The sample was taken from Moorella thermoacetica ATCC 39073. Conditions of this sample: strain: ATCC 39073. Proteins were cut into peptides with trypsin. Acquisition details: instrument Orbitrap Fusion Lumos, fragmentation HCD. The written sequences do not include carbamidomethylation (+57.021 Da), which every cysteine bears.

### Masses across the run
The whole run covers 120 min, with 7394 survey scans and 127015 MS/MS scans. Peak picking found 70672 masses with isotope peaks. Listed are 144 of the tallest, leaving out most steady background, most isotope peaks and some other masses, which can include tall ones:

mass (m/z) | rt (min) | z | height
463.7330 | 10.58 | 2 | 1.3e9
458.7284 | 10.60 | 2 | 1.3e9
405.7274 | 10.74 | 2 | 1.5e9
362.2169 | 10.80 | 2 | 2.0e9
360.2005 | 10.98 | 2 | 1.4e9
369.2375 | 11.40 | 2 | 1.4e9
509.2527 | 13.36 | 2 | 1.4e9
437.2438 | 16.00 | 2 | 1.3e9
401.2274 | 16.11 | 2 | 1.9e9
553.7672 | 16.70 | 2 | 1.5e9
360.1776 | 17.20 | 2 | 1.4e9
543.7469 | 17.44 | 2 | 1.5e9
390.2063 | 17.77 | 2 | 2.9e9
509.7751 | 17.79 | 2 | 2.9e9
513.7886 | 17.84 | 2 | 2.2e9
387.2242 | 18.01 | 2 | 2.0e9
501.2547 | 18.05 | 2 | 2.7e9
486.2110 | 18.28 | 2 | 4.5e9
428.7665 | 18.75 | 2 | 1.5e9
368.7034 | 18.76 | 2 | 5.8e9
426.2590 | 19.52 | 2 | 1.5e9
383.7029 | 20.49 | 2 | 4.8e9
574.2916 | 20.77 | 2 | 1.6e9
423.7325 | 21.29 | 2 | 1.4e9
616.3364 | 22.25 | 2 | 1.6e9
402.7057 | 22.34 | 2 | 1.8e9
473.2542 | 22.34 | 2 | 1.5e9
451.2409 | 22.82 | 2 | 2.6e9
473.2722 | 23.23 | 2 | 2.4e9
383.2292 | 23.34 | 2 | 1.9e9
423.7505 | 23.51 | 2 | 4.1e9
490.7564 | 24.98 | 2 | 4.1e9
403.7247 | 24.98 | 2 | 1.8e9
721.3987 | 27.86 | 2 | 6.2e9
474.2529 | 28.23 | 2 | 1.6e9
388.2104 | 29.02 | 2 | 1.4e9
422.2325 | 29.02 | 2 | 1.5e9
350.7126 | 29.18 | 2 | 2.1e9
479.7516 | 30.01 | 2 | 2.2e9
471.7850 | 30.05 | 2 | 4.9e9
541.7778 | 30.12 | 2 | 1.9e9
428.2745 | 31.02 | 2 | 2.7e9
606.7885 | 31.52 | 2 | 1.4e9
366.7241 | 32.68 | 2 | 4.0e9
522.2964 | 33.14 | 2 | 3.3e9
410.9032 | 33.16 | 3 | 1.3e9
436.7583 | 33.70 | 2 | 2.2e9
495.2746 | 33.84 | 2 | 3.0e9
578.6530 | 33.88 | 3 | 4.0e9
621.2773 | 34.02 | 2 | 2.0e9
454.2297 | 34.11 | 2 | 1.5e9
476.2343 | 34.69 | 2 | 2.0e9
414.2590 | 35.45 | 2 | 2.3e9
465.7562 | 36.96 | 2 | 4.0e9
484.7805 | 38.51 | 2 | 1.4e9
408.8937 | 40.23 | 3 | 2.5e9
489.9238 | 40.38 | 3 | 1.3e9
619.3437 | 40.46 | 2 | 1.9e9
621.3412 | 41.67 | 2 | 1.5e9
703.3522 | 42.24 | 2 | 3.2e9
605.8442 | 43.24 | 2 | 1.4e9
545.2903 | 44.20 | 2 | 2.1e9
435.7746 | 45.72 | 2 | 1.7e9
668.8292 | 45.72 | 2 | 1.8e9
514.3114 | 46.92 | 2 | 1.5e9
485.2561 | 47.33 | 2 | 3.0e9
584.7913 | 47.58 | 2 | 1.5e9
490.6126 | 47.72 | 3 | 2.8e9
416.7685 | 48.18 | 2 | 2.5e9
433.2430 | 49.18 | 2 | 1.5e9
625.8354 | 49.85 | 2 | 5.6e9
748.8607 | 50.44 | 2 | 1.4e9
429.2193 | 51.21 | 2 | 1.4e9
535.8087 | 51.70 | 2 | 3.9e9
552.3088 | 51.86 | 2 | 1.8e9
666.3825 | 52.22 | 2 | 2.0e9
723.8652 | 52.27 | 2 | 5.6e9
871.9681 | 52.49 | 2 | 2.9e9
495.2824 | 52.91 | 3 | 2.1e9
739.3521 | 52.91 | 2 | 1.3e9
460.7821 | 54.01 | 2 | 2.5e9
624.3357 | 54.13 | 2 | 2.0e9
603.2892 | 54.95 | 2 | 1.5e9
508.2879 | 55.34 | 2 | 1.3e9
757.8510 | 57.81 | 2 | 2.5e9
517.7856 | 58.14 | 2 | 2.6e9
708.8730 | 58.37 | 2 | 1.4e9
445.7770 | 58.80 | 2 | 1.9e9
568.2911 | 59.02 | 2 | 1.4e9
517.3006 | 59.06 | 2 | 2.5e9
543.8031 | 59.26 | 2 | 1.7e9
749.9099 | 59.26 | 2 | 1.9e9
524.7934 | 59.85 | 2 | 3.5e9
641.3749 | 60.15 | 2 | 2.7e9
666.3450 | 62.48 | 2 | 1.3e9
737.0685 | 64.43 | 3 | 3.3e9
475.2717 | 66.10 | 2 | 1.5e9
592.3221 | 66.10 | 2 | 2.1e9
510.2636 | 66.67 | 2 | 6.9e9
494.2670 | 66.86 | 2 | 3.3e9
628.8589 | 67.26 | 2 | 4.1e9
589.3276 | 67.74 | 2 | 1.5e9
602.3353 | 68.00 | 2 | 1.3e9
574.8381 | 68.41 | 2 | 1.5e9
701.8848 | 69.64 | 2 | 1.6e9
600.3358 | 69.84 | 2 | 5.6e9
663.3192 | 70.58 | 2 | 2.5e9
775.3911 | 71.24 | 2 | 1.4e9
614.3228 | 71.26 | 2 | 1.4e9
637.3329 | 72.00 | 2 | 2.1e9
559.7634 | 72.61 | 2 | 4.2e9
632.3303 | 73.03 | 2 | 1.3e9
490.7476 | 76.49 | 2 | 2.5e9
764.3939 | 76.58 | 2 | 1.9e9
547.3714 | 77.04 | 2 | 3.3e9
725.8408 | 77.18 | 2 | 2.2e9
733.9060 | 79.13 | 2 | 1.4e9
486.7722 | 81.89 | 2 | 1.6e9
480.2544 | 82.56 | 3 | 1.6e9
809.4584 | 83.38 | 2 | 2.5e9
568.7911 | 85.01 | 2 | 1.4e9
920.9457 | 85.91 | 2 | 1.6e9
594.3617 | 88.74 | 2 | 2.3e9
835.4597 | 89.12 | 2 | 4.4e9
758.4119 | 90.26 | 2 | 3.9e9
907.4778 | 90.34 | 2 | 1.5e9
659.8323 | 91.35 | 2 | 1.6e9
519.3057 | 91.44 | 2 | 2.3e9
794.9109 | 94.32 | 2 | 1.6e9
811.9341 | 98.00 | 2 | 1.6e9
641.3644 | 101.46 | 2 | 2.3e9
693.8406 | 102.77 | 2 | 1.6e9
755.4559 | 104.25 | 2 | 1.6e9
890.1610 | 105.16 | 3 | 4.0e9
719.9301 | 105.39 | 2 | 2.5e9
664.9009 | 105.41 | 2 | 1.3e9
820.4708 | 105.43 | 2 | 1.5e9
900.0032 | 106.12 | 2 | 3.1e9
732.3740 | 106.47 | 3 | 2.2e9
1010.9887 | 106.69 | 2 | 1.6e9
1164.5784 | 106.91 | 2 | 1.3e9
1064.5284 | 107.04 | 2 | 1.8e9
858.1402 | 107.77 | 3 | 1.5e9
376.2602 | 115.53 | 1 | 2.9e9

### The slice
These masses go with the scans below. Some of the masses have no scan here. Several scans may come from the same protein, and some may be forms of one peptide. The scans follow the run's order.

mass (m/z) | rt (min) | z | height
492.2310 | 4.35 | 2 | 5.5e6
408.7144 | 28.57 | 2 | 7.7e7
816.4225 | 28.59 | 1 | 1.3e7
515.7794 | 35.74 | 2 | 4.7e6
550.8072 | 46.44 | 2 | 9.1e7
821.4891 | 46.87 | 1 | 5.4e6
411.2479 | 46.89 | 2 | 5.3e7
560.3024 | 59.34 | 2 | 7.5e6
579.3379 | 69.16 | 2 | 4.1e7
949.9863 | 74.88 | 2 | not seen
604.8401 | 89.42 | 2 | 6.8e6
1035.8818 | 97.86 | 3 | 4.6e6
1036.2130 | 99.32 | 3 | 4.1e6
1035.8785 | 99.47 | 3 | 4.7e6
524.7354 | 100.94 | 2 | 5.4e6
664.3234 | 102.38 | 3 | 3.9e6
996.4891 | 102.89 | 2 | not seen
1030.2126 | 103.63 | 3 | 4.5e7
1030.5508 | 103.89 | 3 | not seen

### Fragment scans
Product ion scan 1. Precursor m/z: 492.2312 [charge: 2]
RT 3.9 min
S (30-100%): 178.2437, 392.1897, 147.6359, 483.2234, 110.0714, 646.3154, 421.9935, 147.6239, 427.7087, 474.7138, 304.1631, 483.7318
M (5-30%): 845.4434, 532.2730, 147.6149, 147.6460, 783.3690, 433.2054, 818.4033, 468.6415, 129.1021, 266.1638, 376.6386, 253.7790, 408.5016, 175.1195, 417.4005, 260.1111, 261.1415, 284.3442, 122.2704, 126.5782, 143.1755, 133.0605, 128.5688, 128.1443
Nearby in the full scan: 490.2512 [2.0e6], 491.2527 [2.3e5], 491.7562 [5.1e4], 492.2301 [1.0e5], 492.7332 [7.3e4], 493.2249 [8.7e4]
Candidate: EAHNVEER 99%
What each peak is: 110.0714 imm(H); 175.1195 y1; 304.1631 y2; 392.1897 y6++; 427.7087 y7++; 433.2054 y3; 483.2234 parent-H2O++; 532.2730 y4; 646.3154 y5; 783.3690 y6

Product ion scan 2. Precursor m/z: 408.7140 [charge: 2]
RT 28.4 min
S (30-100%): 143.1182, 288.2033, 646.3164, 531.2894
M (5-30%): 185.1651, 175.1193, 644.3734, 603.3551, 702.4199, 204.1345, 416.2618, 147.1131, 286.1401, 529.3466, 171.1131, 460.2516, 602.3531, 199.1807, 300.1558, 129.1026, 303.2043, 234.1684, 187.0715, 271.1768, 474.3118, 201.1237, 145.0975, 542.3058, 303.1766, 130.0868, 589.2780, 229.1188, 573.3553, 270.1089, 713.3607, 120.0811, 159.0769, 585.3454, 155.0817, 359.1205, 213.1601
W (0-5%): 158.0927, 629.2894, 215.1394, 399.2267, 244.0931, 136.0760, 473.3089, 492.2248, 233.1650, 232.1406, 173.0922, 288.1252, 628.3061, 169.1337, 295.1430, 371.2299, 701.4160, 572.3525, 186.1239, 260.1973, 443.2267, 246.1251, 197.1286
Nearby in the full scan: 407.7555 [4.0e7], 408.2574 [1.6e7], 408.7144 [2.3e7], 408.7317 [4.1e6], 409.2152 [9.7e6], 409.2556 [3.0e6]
Candidate: GIDAGDLR 99%
What each peak is: 143.1182 a2; 158.0927 y1-NH3; 159.0769 int(DA-CO); 171.1131 b2; 175.1193 y1; 187.0715 int(DA); 201.1237 int(ID-CO); 229.1188 int(ID); 244.0931 int(DAG); 271.1768 y2-NH3; 286.1401 b3; 288.2033 y2; 300.1558 int(IDA); 359.1205 int(DAGD); 443.2267 y4-NH3; 460.2516 y4; 531.2894 y5; 628.3061 y6-H2O; 629.2894 y6-NH3; 646.3164 y6

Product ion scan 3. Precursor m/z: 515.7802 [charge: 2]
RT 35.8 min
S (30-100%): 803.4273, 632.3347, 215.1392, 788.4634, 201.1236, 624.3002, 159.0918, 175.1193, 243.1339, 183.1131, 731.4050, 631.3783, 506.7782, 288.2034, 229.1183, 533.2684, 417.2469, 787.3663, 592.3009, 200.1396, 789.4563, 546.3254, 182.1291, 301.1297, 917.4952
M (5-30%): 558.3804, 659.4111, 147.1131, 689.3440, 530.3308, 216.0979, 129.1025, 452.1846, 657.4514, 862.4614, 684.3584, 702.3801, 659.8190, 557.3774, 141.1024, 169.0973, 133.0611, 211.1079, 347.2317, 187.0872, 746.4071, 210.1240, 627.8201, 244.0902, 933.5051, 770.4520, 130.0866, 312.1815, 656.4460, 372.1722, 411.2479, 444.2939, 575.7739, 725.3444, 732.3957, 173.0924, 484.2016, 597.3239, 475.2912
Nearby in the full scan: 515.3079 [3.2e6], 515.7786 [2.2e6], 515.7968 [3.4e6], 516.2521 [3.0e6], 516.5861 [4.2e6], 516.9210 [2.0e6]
Candidate: QVGDTIEIR 99%
What each peak is: 175.1193 y1; 200.1396 a2; 210.1240 b2-H2O; 211.1079 b2-NH3; 288.2034 y2; 417.2469 y3; 484.2016 b5-NH3; 506.7782 parent-H2O++; 530.3308 y4; 631.3783 y5; 725.3444 b7-H2O; 746.4071 y6; 803.4273 y7

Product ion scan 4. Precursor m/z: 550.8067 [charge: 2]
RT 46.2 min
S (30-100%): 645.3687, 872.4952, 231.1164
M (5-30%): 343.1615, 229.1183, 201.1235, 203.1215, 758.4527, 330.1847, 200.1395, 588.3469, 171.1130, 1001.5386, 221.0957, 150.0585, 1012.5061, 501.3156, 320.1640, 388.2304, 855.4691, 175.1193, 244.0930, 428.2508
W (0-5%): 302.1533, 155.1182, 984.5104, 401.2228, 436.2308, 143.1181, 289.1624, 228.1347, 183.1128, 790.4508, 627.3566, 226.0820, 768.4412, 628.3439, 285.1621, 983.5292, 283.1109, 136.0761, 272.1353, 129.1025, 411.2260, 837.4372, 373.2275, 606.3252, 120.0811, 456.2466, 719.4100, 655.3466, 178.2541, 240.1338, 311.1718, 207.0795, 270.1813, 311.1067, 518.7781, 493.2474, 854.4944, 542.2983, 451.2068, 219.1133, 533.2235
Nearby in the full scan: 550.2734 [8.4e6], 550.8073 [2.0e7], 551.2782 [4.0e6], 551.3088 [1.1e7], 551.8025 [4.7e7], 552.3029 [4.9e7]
Candidate: VENIGSLVNR 99%
What each peak is: 143.1181 int(IG-CO); 171.1130 int(IG); 175.1193 y1; 200.1395 int(NI-CO); 201.1235 a2; 226.0820 int(EN-H2O); 228.1347 int(NI); 229.1183 b2; 244.0930 int(EN); 272.1353 y2-NH3; 289.1624 y2; 343.1615 b3; 388.2304 y3; 428.2508 a4; 456.2466 b4; 501.3156 y4; 542.2983 parent-NH3++; 588.3469 y5; 627.3566 y6-H2O; 628.3439 y6-NH3; 645.3687 y6; 758.4527 y7; 855.4691 y8-NH3; 872.4952 y8; 983.5292 y9-H2O; 984.5104 y9-NH3; 1001.5386 y9
Likely co-fragmented peptide: M[Oxidation]YAIIMTGGK, 2+, precursor 550.78. Ions: 311.1067 b2; 493.2474 y5; 606.3252 y6; 719.4100 y7; 790.4508 y8

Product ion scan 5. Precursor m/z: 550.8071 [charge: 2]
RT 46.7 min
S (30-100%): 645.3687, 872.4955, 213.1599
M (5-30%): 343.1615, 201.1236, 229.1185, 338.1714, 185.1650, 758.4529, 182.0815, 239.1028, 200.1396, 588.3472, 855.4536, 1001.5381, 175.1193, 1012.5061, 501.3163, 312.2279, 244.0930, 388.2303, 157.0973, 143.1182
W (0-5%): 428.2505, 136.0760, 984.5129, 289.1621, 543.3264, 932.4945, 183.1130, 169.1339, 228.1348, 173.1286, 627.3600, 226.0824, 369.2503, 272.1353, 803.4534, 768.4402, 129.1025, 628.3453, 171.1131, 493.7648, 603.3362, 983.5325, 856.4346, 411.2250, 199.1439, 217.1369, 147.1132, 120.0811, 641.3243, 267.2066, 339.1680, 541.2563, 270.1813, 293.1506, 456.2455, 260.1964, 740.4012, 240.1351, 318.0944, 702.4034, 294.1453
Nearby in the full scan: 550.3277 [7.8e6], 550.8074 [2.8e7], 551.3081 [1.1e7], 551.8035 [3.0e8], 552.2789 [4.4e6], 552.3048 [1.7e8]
The same precursor as scan 4 and at about the same time. The peaks in common include that scan's y2, y3, y4, y5, y6, y7, y8 and y9.
Candidate: VENIGSLVNR 99%
What each peak is: 175.1193 y1; 185.1650 int(LV-CO); 200.1396 int(NI-CO); 201.1236 a2; 213.1599 int(LV); 226.0824 int(EN-H2O); 228.1348 int(NI); 229.1185 b2; 244.0930 int(EN); 272.1353 y2-NH3; 289.1621 y2; 343.1615 b3; 388.2303 y3; 428.2505 a4; 456.2455 b4; 501.3163 y4; 588.3472 y5; 627.3600 y6-H2O; 628.3453 y6-NH3; 645.3687 y6; 758.4529 y7; 872.4955 y8; 983.5325 y9-H2O; 984.5129 y9-NH3; 1001.5381 y9
Likely co-fragmented peptide: AVETVVDEIK, 2+, precursor 551.80. Ions: 147.1132 y1; 171.1131 b2; 260.1964 y2; 603.3362 y5; 702.4034 y6; 803.4534 y7; 932.4945 y8

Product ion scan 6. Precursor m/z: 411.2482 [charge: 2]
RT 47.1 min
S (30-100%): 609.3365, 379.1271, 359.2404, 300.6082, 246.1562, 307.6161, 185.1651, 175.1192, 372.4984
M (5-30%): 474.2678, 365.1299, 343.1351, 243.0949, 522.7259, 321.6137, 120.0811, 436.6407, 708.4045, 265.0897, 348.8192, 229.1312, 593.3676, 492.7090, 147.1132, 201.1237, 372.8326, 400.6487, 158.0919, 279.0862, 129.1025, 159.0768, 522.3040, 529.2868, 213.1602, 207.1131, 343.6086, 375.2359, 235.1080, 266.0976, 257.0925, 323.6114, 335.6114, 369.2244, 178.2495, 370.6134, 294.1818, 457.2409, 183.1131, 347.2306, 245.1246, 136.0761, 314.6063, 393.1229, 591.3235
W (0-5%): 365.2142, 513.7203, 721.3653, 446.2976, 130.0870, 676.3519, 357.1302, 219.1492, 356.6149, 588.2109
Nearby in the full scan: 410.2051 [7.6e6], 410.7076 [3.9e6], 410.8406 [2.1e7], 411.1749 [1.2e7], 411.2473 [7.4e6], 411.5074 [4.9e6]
Candidate: LVSFISR 99%
What each peak is: 120.0811 imm(F); 158.0919 y1-NH3; 175.1192 y1; 185.1651 a2; 213.1602 b2; 245.1246 y2-NH3; 375.2359 y3; 522.3040 y4; 591.3235 y5-H2O; 609.3365 y5; 708.4045 y6

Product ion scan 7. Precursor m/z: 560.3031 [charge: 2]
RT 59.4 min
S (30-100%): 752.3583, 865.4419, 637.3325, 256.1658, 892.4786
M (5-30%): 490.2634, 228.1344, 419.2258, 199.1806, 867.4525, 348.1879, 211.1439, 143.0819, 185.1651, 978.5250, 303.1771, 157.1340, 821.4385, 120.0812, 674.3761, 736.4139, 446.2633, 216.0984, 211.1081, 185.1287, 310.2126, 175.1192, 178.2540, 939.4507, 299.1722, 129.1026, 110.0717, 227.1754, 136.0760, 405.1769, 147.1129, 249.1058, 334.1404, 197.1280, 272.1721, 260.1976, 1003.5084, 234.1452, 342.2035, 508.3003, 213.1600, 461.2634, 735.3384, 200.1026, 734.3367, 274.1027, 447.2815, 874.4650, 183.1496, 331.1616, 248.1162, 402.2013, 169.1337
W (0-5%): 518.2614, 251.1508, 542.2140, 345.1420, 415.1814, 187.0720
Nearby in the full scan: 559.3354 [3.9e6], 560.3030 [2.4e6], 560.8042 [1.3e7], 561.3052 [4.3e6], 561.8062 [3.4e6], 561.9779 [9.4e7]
Candidate: VQAFLN[Deamidated]GELK 85%
What each peak is: 120.0812 imm(F); 129.1026 y1-H2O; 147.1129 y1; 211.1081 b2-NH3; 228.1344 b2; 260.1976 y2; 299.1722 b3; 446.2633 y4; 674.3761 y6; 821.4385 y7; 874.4650 y8-H2O; 892.4786 y8; 1003.5084 y9-NH3

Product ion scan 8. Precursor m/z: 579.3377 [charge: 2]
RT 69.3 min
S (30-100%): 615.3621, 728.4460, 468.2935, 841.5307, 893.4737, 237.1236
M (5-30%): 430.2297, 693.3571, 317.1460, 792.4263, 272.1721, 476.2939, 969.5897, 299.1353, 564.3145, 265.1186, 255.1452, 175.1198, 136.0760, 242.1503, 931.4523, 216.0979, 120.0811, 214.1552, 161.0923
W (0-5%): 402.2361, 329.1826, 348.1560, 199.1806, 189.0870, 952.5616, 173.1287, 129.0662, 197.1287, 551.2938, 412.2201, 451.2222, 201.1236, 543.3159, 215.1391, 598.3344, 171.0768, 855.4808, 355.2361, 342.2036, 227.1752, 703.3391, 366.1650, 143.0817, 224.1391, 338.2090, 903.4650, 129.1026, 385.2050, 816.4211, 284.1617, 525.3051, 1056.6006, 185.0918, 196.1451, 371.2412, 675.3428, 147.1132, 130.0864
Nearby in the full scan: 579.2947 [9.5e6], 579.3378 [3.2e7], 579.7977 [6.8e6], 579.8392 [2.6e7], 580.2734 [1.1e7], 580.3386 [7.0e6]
Candidate: TSQLIFPVPR 99%
What each peak is: 120.0811 imm(F); 161.0923 a2; 171.0768 b2-H2O; 175.1198 y1; 189.0870 b2; 197.1287 int(PV); 199.1806 int(LI-CO); 214.1552 int(QL-CO); 216.0979 int(SQ); 227.1752 int(LI); 242.1503 int(QL); 255.1452 y2-NH3; 272.1721 y2; 299.1353 b3-H2O; 317.1460 b3; 329.1826 int(SQL); 355.2361 int(QLI); 371.2412 y3; 402.2361 a4; 412.2201 b4-H2O; 430.2297 b4; 468.2935 y4; 525.3051 b5-H2O; 543.3159 b5; 598.3344 y5-NH3; 615.3621 y5; 728.4460 y6; 841.5307 y7; 952.5616 y8-NH3; 969.5897 y8
Likely co-fragmented peptide: TYTVELFER, 2+, precursor 579.29. Ions: 265.1186 b2; 366.1650 b3; 564.3145 y4; 693.3571 y5; 792.4263 y6; 893.4737 y7

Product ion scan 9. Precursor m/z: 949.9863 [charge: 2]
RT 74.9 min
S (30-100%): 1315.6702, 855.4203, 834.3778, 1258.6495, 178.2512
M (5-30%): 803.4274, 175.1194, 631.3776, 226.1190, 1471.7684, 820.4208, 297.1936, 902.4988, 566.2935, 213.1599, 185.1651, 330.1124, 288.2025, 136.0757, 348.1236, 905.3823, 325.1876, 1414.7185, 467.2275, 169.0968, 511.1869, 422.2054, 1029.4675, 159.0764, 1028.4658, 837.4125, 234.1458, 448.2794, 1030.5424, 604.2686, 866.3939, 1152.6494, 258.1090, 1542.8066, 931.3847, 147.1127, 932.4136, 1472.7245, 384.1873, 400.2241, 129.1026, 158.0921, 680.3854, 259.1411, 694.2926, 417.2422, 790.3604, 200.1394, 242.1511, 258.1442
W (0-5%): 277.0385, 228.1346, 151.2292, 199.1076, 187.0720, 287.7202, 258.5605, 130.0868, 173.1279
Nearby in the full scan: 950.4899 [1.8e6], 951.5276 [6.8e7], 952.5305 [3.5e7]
Compared with scan 3, the neutral mass is about 868.41 Da heavier. Shared peaks include that scan's y1, y2, y3, y5 and y7.
Candidate: TGTPAGVGPMQVGDTIEIR 99%
What each peak is: 158.0921 y1-NH3; 159.0764 b2; 169.0968 int(PA); 175.1194 y1; 199.1076 int(TP); 200.1394 int(QV-CO); 226.1190 int(PAG); 228.1346 int(QV); 288.2025 y2; 325.1876 int(PAGV); 400.2241 y3-NH3; 417.2422 y3; 467.2275 b6-H2O; 566.2935 b7-H2O; 631.3776 y5; 803.4274 y7; 820.4208 y16++; 902.4988 y8; 1030.5424 y9; 1258.6495 y11; 1315.6702 y12; 1414.7185 y13; 1471.7684 y14; 1542.8066 y15

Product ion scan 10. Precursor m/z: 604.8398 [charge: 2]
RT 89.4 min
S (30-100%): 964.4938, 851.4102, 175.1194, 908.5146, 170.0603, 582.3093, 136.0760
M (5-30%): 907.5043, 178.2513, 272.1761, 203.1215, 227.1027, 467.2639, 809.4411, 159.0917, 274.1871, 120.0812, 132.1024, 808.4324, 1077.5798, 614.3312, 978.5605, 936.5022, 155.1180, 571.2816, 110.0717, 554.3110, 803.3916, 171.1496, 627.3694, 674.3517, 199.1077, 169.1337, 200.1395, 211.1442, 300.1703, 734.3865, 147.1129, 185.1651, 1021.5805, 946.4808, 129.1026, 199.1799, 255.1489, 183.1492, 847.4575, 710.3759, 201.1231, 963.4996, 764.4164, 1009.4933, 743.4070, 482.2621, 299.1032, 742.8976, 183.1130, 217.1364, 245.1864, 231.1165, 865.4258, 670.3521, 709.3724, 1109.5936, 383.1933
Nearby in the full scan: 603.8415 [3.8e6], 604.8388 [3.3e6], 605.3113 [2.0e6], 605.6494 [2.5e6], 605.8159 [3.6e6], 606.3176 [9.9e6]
Candidate: VMTLHPGDLIL 99%
What each peak is: 110.0717 imm(H); 132.1024 y1; 203.1215 a2; 231.1165 b2; 245.1864 y2; 383.1933 int(PGDL); 554.3110 a5; 582.3093 b5; 627.3694 y6; 851.4102 b8; 936.5022 a9; 946.4808 b9-H2O; 964.4938 b9; 978.5605 y9; 1077.5798 b10; 1109.5936 y10

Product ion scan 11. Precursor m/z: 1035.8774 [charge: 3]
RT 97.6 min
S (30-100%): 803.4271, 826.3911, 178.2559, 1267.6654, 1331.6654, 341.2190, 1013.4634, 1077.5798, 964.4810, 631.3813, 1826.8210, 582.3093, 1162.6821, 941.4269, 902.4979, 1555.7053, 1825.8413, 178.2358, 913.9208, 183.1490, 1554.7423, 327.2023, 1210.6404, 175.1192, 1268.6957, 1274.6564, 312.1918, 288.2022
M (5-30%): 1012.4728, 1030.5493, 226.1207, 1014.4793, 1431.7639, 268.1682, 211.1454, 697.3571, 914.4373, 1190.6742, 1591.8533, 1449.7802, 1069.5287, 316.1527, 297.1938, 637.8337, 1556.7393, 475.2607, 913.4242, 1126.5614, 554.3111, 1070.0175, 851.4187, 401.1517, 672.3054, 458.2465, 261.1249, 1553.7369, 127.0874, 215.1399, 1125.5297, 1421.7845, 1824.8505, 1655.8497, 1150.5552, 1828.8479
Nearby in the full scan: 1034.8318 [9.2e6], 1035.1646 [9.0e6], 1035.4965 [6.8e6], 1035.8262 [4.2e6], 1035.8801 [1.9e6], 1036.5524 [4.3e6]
Candidate: VMTLHPGDLILTGTPAGVGPM[Oxidation]QVGDTIEIR as its M+1 isotope 90%
What each peak is: 175.1192 y1; 226.1207 int(PAG); 288.2022 y2; 554.3111 a5; 582.3093 b5; 631.3813 y5; 637.8337 y11++; 803.4271 y7; 851.4187 b8; 902.4979 y8; 964.4810 b9; 1030.5493 y9; 1077.5798 b10; 1190.6742 b11; 1210.6404 y11-CH4SO; 1267.6654 y12-CH4SO; 1274.6564 y11; 1331.6654 y12; 1421.7845 a14; 1431.7639 b14-H2O; 1449.7802 b14; 1591.8533 y16-CH4SO; 1655.8497 y16

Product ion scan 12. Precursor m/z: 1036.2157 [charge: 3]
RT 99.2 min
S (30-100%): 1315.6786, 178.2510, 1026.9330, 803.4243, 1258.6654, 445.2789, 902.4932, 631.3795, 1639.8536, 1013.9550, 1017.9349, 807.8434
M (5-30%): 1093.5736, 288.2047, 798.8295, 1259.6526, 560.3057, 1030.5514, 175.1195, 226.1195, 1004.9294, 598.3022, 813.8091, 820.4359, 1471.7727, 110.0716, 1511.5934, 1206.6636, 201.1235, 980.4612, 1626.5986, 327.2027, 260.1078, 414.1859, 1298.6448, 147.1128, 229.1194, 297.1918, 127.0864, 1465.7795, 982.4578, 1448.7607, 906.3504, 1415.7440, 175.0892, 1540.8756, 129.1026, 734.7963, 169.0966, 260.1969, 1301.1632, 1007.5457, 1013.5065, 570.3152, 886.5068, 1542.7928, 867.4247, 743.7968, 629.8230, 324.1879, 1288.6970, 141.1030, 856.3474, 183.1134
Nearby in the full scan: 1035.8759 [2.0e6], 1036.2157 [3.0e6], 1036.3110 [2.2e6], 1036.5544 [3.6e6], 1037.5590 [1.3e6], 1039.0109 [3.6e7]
Candidate: VM[Oxidation]TLHPGDLILTGTPAGVGPMQVGDTIEIR as its M+2 isotope 90%
What each peak is: 110.0716 imm(H); 141.1030 int(PA-CO); 169.0966 int(PA); 175.1195 y1; 183.1134 b2-CH4SO; 201.1235 int(DL-CO); 226.1195 int(PAG); 229.1194 int(DL); 260.1078 int(MQ); 288.2047 y2; 598.3022 b5; 629.8230 y11++; 631.3795 y5; 803.4243 y7; 820.4359 y16++; 902.4932 y8; 1013.5065 y9-NH3; 1030.5514 y9; 1093.5736 b10; 1206.6636 b11; 1258.6654 y11; 1298.6448 y12-NH3; 1315.6786 y12; 1465.7795 b14; 1471.7727 y14; 1542.7928 y15; 1639.8536 y16

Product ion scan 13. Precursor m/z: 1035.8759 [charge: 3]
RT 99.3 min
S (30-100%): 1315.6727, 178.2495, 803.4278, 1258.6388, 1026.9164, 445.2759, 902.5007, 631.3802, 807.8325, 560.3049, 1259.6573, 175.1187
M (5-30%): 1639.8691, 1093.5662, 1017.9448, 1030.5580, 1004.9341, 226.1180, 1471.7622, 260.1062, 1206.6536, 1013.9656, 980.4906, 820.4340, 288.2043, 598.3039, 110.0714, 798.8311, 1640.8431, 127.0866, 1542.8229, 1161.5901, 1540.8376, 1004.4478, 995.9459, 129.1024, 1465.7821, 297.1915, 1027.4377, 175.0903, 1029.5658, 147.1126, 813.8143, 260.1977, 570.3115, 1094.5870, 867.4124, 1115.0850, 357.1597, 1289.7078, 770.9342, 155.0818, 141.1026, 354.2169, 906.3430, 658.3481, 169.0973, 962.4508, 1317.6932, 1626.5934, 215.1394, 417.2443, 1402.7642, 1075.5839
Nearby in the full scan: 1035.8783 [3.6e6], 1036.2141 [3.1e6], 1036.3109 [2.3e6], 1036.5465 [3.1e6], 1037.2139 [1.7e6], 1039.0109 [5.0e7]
Candidate: VM[Oxidation]TLHPGDLILTGTPAGVGPMQVGDTIEIR as its M+1 isotope 99%
What each peak is: 110.0714 imm(H); 127.0866 int(PG-CO); 141.1026 int(PA-CO); 155.0818 int(PG); 169.0973 int(PA); 175.1187 y1; 215.1394 int(TL); 226.1180 int(PAG); 260.1062 int(MQ); 288.2043 y2; 357.1597 int(PMQ); 417.2443 y3; 570.3115 a5; 598.3039 b5; 631.3802 y5; 658.3481 y12++; 803.4278 y7; 820.4340 y16++; 867.4124 b8; 902.5007 y8; 980.4906 b9; 1030.5580 y9; 1093.5662 b10; 1161.5901 y10; 1206.6536 b11; 1258.6388 y11; 1289.7078 b12-H2O; 1315.6727 y12; 1465.7821 b14; 1471.7622 y14; 1542.8229 y15; 1639.8691 y16

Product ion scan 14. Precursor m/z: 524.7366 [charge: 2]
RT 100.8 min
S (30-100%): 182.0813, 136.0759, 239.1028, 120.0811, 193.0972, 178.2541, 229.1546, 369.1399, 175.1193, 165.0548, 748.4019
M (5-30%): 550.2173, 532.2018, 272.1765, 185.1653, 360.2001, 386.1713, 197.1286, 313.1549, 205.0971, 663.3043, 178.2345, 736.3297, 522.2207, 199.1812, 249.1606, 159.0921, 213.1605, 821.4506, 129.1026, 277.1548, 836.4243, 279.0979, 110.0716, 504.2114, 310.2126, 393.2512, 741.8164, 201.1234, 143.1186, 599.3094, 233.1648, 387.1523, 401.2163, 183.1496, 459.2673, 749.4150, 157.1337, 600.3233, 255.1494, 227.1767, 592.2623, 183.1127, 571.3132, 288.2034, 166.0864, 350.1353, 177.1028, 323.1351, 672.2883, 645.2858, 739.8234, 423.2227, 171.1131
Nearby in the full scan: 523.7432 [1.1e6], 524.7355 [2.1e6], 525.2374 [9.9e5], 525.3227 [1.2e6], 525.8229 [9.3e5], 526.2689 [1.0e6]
Candidate: EAADYIFGY 99%
What each peak is: 120.0811 imm(F); 136.0759 imm(Y); 182.0813 y1; 239.1028 y2; 350.1353 int(ADY); 369.1399 b4-H2O; 386.1713 y3; 387.1523 b4; 522.2207 a5; 532.2018 b5-H2O; 550.2173 b5; 645.2858 b6-H2O; 663.3043 b6

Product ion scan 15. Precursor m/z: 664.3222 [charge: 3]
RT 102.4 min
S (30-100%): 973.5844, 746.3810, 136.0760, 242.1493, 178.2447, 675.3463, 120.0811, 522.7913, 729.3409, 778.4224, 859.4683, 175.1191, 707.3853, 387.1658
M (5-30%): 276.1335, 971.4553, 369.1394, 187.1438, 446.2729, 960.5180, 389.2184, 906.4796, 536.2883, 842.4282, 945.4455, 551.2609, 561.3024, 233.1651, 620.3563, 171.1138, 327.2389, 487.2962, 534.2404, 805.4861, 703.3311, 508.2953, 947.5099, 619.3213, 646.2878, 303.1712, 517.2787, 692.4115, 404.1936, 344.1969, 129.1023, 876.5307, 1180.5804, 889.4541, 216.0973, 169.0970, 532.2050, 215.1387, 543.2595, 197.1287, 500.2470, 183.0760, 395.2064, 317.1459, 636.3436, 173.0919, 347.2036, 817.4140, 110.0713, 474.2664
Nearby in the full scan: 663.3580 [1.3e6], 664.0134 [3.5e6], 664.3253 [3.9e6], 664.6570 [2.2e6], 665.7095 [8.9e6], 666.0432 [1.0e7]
Candidate: EAADYIFGYTIANDVTAR as its M+1 isotope 99%
What each peak is: 120.0811 imm(F); 136.0760 imm(Y); 173.0919 a2; 175.1191 y1; 183.0760 b2-H2O; 347.2036 y3; 369.1394 b4-H2O; 446.2729 y4; 532.2050 b5-H2O; 561.3024 y5; 675.3463 y6; 729.3409 y7-NH3; 746.3810 y7; 842.4282 y8-NH3; 859.4683 y8; 960.5180 y9; 1180.5804 y11

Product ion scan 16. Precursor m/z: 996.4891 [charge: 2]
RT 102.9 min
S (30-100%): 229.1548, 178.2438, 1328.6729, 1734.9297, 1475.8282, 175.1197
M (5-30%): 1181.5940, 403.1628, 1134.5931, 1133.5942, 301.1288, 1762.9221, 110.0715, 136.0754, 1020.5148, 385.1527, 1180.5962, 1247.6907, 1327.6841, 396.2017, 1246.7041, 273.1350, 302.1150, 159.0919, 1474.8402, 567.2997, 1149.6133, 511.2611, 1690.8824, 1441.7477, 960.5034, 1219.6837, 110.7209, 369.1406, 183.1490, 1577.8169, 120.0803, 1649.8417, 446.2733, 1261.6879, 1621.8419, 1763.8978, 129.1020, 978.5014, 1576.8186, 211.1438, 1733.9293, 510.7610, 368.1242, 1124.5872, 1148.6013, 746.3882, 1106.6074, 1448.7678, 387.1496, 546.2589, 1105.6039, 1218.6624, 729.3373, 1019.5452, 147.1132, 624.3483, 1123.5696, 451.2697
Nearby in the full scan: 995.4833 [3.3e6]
Candidate: EAADYIFGYTIANDVTAR as its M+2 isotope 90%
What each peak is: 120.0803 imm(F); 136.0754 imm(Y); 175.1197 y1; 369.1406 b4-H2O; 387.1496 b4; 446.2733 y4; 746.3882 y7; 960.5034 y9; 1123.5696 y10; 1180.5962 y11; 1181.5940 y11 isotope; 1327.6841 y12

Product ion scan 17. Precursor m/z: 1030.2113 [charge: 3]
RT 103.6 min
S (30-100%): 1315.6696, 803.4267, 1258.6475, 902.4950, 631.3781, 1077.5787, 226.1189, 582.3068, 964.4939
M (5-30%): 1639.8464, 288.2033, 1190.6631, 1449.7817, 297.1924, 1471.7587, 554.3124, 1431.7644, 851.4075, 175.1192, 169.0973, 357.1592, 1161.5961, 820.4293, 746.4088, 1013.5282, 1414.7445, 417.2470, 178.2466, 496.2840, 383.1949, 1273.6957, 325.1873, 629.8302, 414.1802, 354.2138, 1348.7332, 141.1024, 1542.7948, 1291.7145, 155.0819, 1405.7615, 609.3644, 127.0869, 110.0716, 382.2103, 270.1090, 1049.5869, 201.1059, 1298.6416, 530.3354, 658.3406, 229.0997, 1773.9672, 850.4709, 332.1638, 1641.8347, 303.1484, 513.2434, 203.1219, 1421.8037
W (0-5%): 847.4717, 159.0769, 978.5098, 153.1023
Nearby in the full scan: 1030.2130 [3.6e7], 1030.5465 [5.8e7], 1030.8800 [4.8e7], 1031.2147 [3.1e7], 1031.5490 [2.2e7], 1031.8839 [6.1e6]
Compared with scan 9, the neutral mass is about 1189.65 Da heavier. Shared peaks include scan 9's y7, y8, y11, y12, y13, y14, y15 and y16++. Shifted by that mass: that scan's b2 to 1348.7332 (b13 here).
Candidate: VMTLHPGDLILTGTPAGVGPMQVGDTIEIR 99%
What each peak is: 110.0716 imm(H); 127.0869 int(PG-CO); 141.1024 int(PA-CO); 155.0819 int(PG); 159.0769 int(TG); 169.0973 int(PA); 175.1192 y1; 201.1059 int(PM-CO); 203.1219 a2; 226.1189 int(PAG); 229.0997 int(PM); 270.1090 int(PGD); 288.2033 y2; 325.1873 int(PAGV); 332.1638 b3; 357.1592 int(PMQ); 382.2103 int(PAGVG); 383.1949 int(PGDL); 414.1802 int(GPMQ); 417.2470 y3; 530.3354 y4; 554.3124 a5; 582.3068 b5; 609.3644 int(PGDLIL); 629.8302 y11++; 631.3781 y5; 658.3406 y12++; 746.4088 y6; 803.4267 y7; 820.4293 y16++; 851.4075 b8; 902.4950 y8; 964.4939 b9; 1013.5282 y9-NH3; 1049.5869 a10; 1077.5787 b10; 1161.5961 y10; 1190.6631 b11; 1258.6475 y11; 1273.6957 b12-H2O; 1291.7145 b12; 1298.6416 y12-NH3; 1315.6696 y12; 1348.7332 b13; 1414.7445 y13; 1431.7644 b14-H2O; 1449.7817 b14; 1471.7587 y14; 1542.7948 y15; 1639.8464 y16; 1773.9672 b18

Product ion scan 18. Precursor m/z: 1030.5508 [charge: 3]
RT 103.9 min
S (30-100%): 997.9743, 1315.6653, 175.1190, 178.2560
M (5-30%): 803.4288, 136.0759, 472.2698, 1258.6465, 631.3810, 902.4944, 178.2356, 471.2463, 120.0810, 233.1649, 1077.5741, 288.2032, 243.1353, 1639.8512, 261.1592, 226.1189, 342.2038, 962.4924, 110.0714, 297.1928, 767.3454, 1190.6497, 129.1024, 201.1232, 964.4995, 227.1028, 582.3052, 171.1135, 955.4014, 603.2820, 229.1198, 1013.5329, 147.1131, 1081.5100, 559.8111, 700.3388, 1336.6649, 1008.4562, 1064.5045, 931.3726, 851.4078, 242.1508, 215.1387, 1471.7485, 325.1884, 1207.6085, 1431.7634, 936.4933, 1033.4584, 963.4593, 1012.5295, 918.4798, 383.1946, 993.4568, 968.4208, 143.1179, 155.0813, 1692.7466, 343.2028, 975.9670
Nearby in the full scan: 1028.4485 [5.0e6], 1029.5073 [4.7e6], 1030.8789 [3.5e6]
Candidate: VMTLHPGDLILTGTPAGVGPMQVGDTIEIR as its M+1 isotope 90%
What each peak is: 110.0714 imm(H); 175.1190 y1; 226.1189 int(PAG); 288.2032 y2; 325.1884 int(PAGV); 342.2038 int(DLI); 383.1946 int(PGDL); 582.3052 b5; 631.3810 y5; 803.4288 y7; 851.4078 b8; 902.4944 y8; 936.4933 a9; 964.4995 b9; 1012.5295 y9-H2O; 1013.5329 y9-NH3; 1077.5741 b10; 1190.6497 b11; 1258.6465 y11; 1315.6653 y12; 1431.7634 b14-H2O; 1471.7485 y14; 1639.8512 y16

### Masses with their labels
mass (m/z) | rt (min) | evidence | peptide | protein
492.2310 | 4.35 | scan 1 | EAHNVEER | 5-carboxymethyl-2-hydroxymuconate delta-isomerase (Q2RID8)
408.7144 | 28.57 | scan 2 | GIDAGDLR | 5-carboxymethyl-2-hydroxymuconate delta-isomerase (Q2RID8)
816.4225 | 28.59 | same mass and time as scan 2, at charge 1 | GIDAGDLR | 5-carboxymethyl-2-hydroxymuconate delta-isomerase (Q2RID8)
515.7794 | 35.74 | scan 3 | QVGDTIEIR | 5-carboxymethyl-2-hydroxymuconate delta-isomerase (Q2RID8)
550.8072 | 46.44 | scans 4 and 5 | VENIGSLVNR | 5-carboxymethyl-2-hydroxymuconate delta-isomerase (Q2RID8)
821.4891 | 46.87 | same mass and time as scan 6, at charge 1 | LVSFISR | 5-carboxymethyl-2-hydroxymuconate delta-isomerase (Q2RID8)
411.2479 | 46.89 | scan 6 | LVSFISR | 5-carboxymethyl-2-hydroxymuconate delta-isomerase (Q2RID8)
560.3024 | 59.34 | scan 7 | VQAFLN[Deamidated]GELK | 5-carboxymethyl-2-hydroxymuconate delta-isomerase (Q2RID8)
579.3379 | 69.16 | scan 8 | TSQLIFPVPR | 5-carboxymethyl-2-hydroxymuconate delta-isomerase (Q2RID8)
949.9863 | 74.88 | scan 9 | TGTPAGVGPMQVGDTIEIR | 5-carboxymethyl-2-hydroxymuconate delta-isomerase (Q2RID8)
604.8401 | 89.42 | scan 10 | VMTLHPGDLIL | 5-carboxymethyl-2-hydroxymuconate delta-isomerase (Q2RID8)
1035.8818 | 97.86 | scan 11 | VMTLHPGDLILTGTPAGVGPM[Oxidation]QVGDTIEIR as its M+1 isotope | 5-carboxymethyl-2-hydroxymuconate delta-isomerase (Q2RID8)
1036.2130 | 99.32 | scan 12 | VM[Oxidation]TLHPGDLILTGTPAGVGPMQVGDTIEIR as its M+2 isotope | 5-carboxymethyl-2-hydroxymuconate delta-isomerase (Q2RID8)
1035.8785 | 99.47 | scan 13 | VM[Oxidation]TLHPGDLILTGTPAGVGPMQVGDTIEIR as its M+1 isotope | 5-carboxymethyl-2-hydroxymuconate delta-isomerase (Q2RID8)
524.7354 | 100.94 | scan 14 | EAADYIFGY | 5-carboxymethyl-2-hydroxymuconate delta-isomerase (Q2RID8)
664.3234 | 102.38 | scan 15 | EAADYIFGYTIANDVTAR as its M+1 isotope | 5-carboxymethyl-2-hydroxymuconate delta-isomerase (Q2RID8)
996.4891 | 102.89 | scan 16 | EAADYIFGYTIANDVTAR as its M+2 isotope | 5-carboxymethyl-2-hydroxymuconate delta-isomerase (Q2RID8)
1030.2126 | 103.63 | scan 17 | VMTLHPGDLILTGTPAGVGPMQVGDTIEIR | 5-carboxymethyl-2-hydroxymuconate delta-isomerase (Q2RID8)
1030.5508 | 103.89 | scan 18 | VMTLHPGDLILTGTPAGVGPMQVGDTIEIR as its M+1 isotope | 5-carboxymethyl-2-hydroxymuconate delta-isomerase (Q2RID8)

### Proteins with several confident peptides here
- Scans 1, 2, 3, 4, 5, 6, 7, 8, 9, 10, 11, 12, 13, 14, 15, 16, 17 and 18: 12 peptides of 5-carboxymethyl-2-hydroxymuconate delta-isomerase (Moth_1492, Q2RID8). These scans cover residues 121-146, 174-191 and 196-252 of its 258 residues.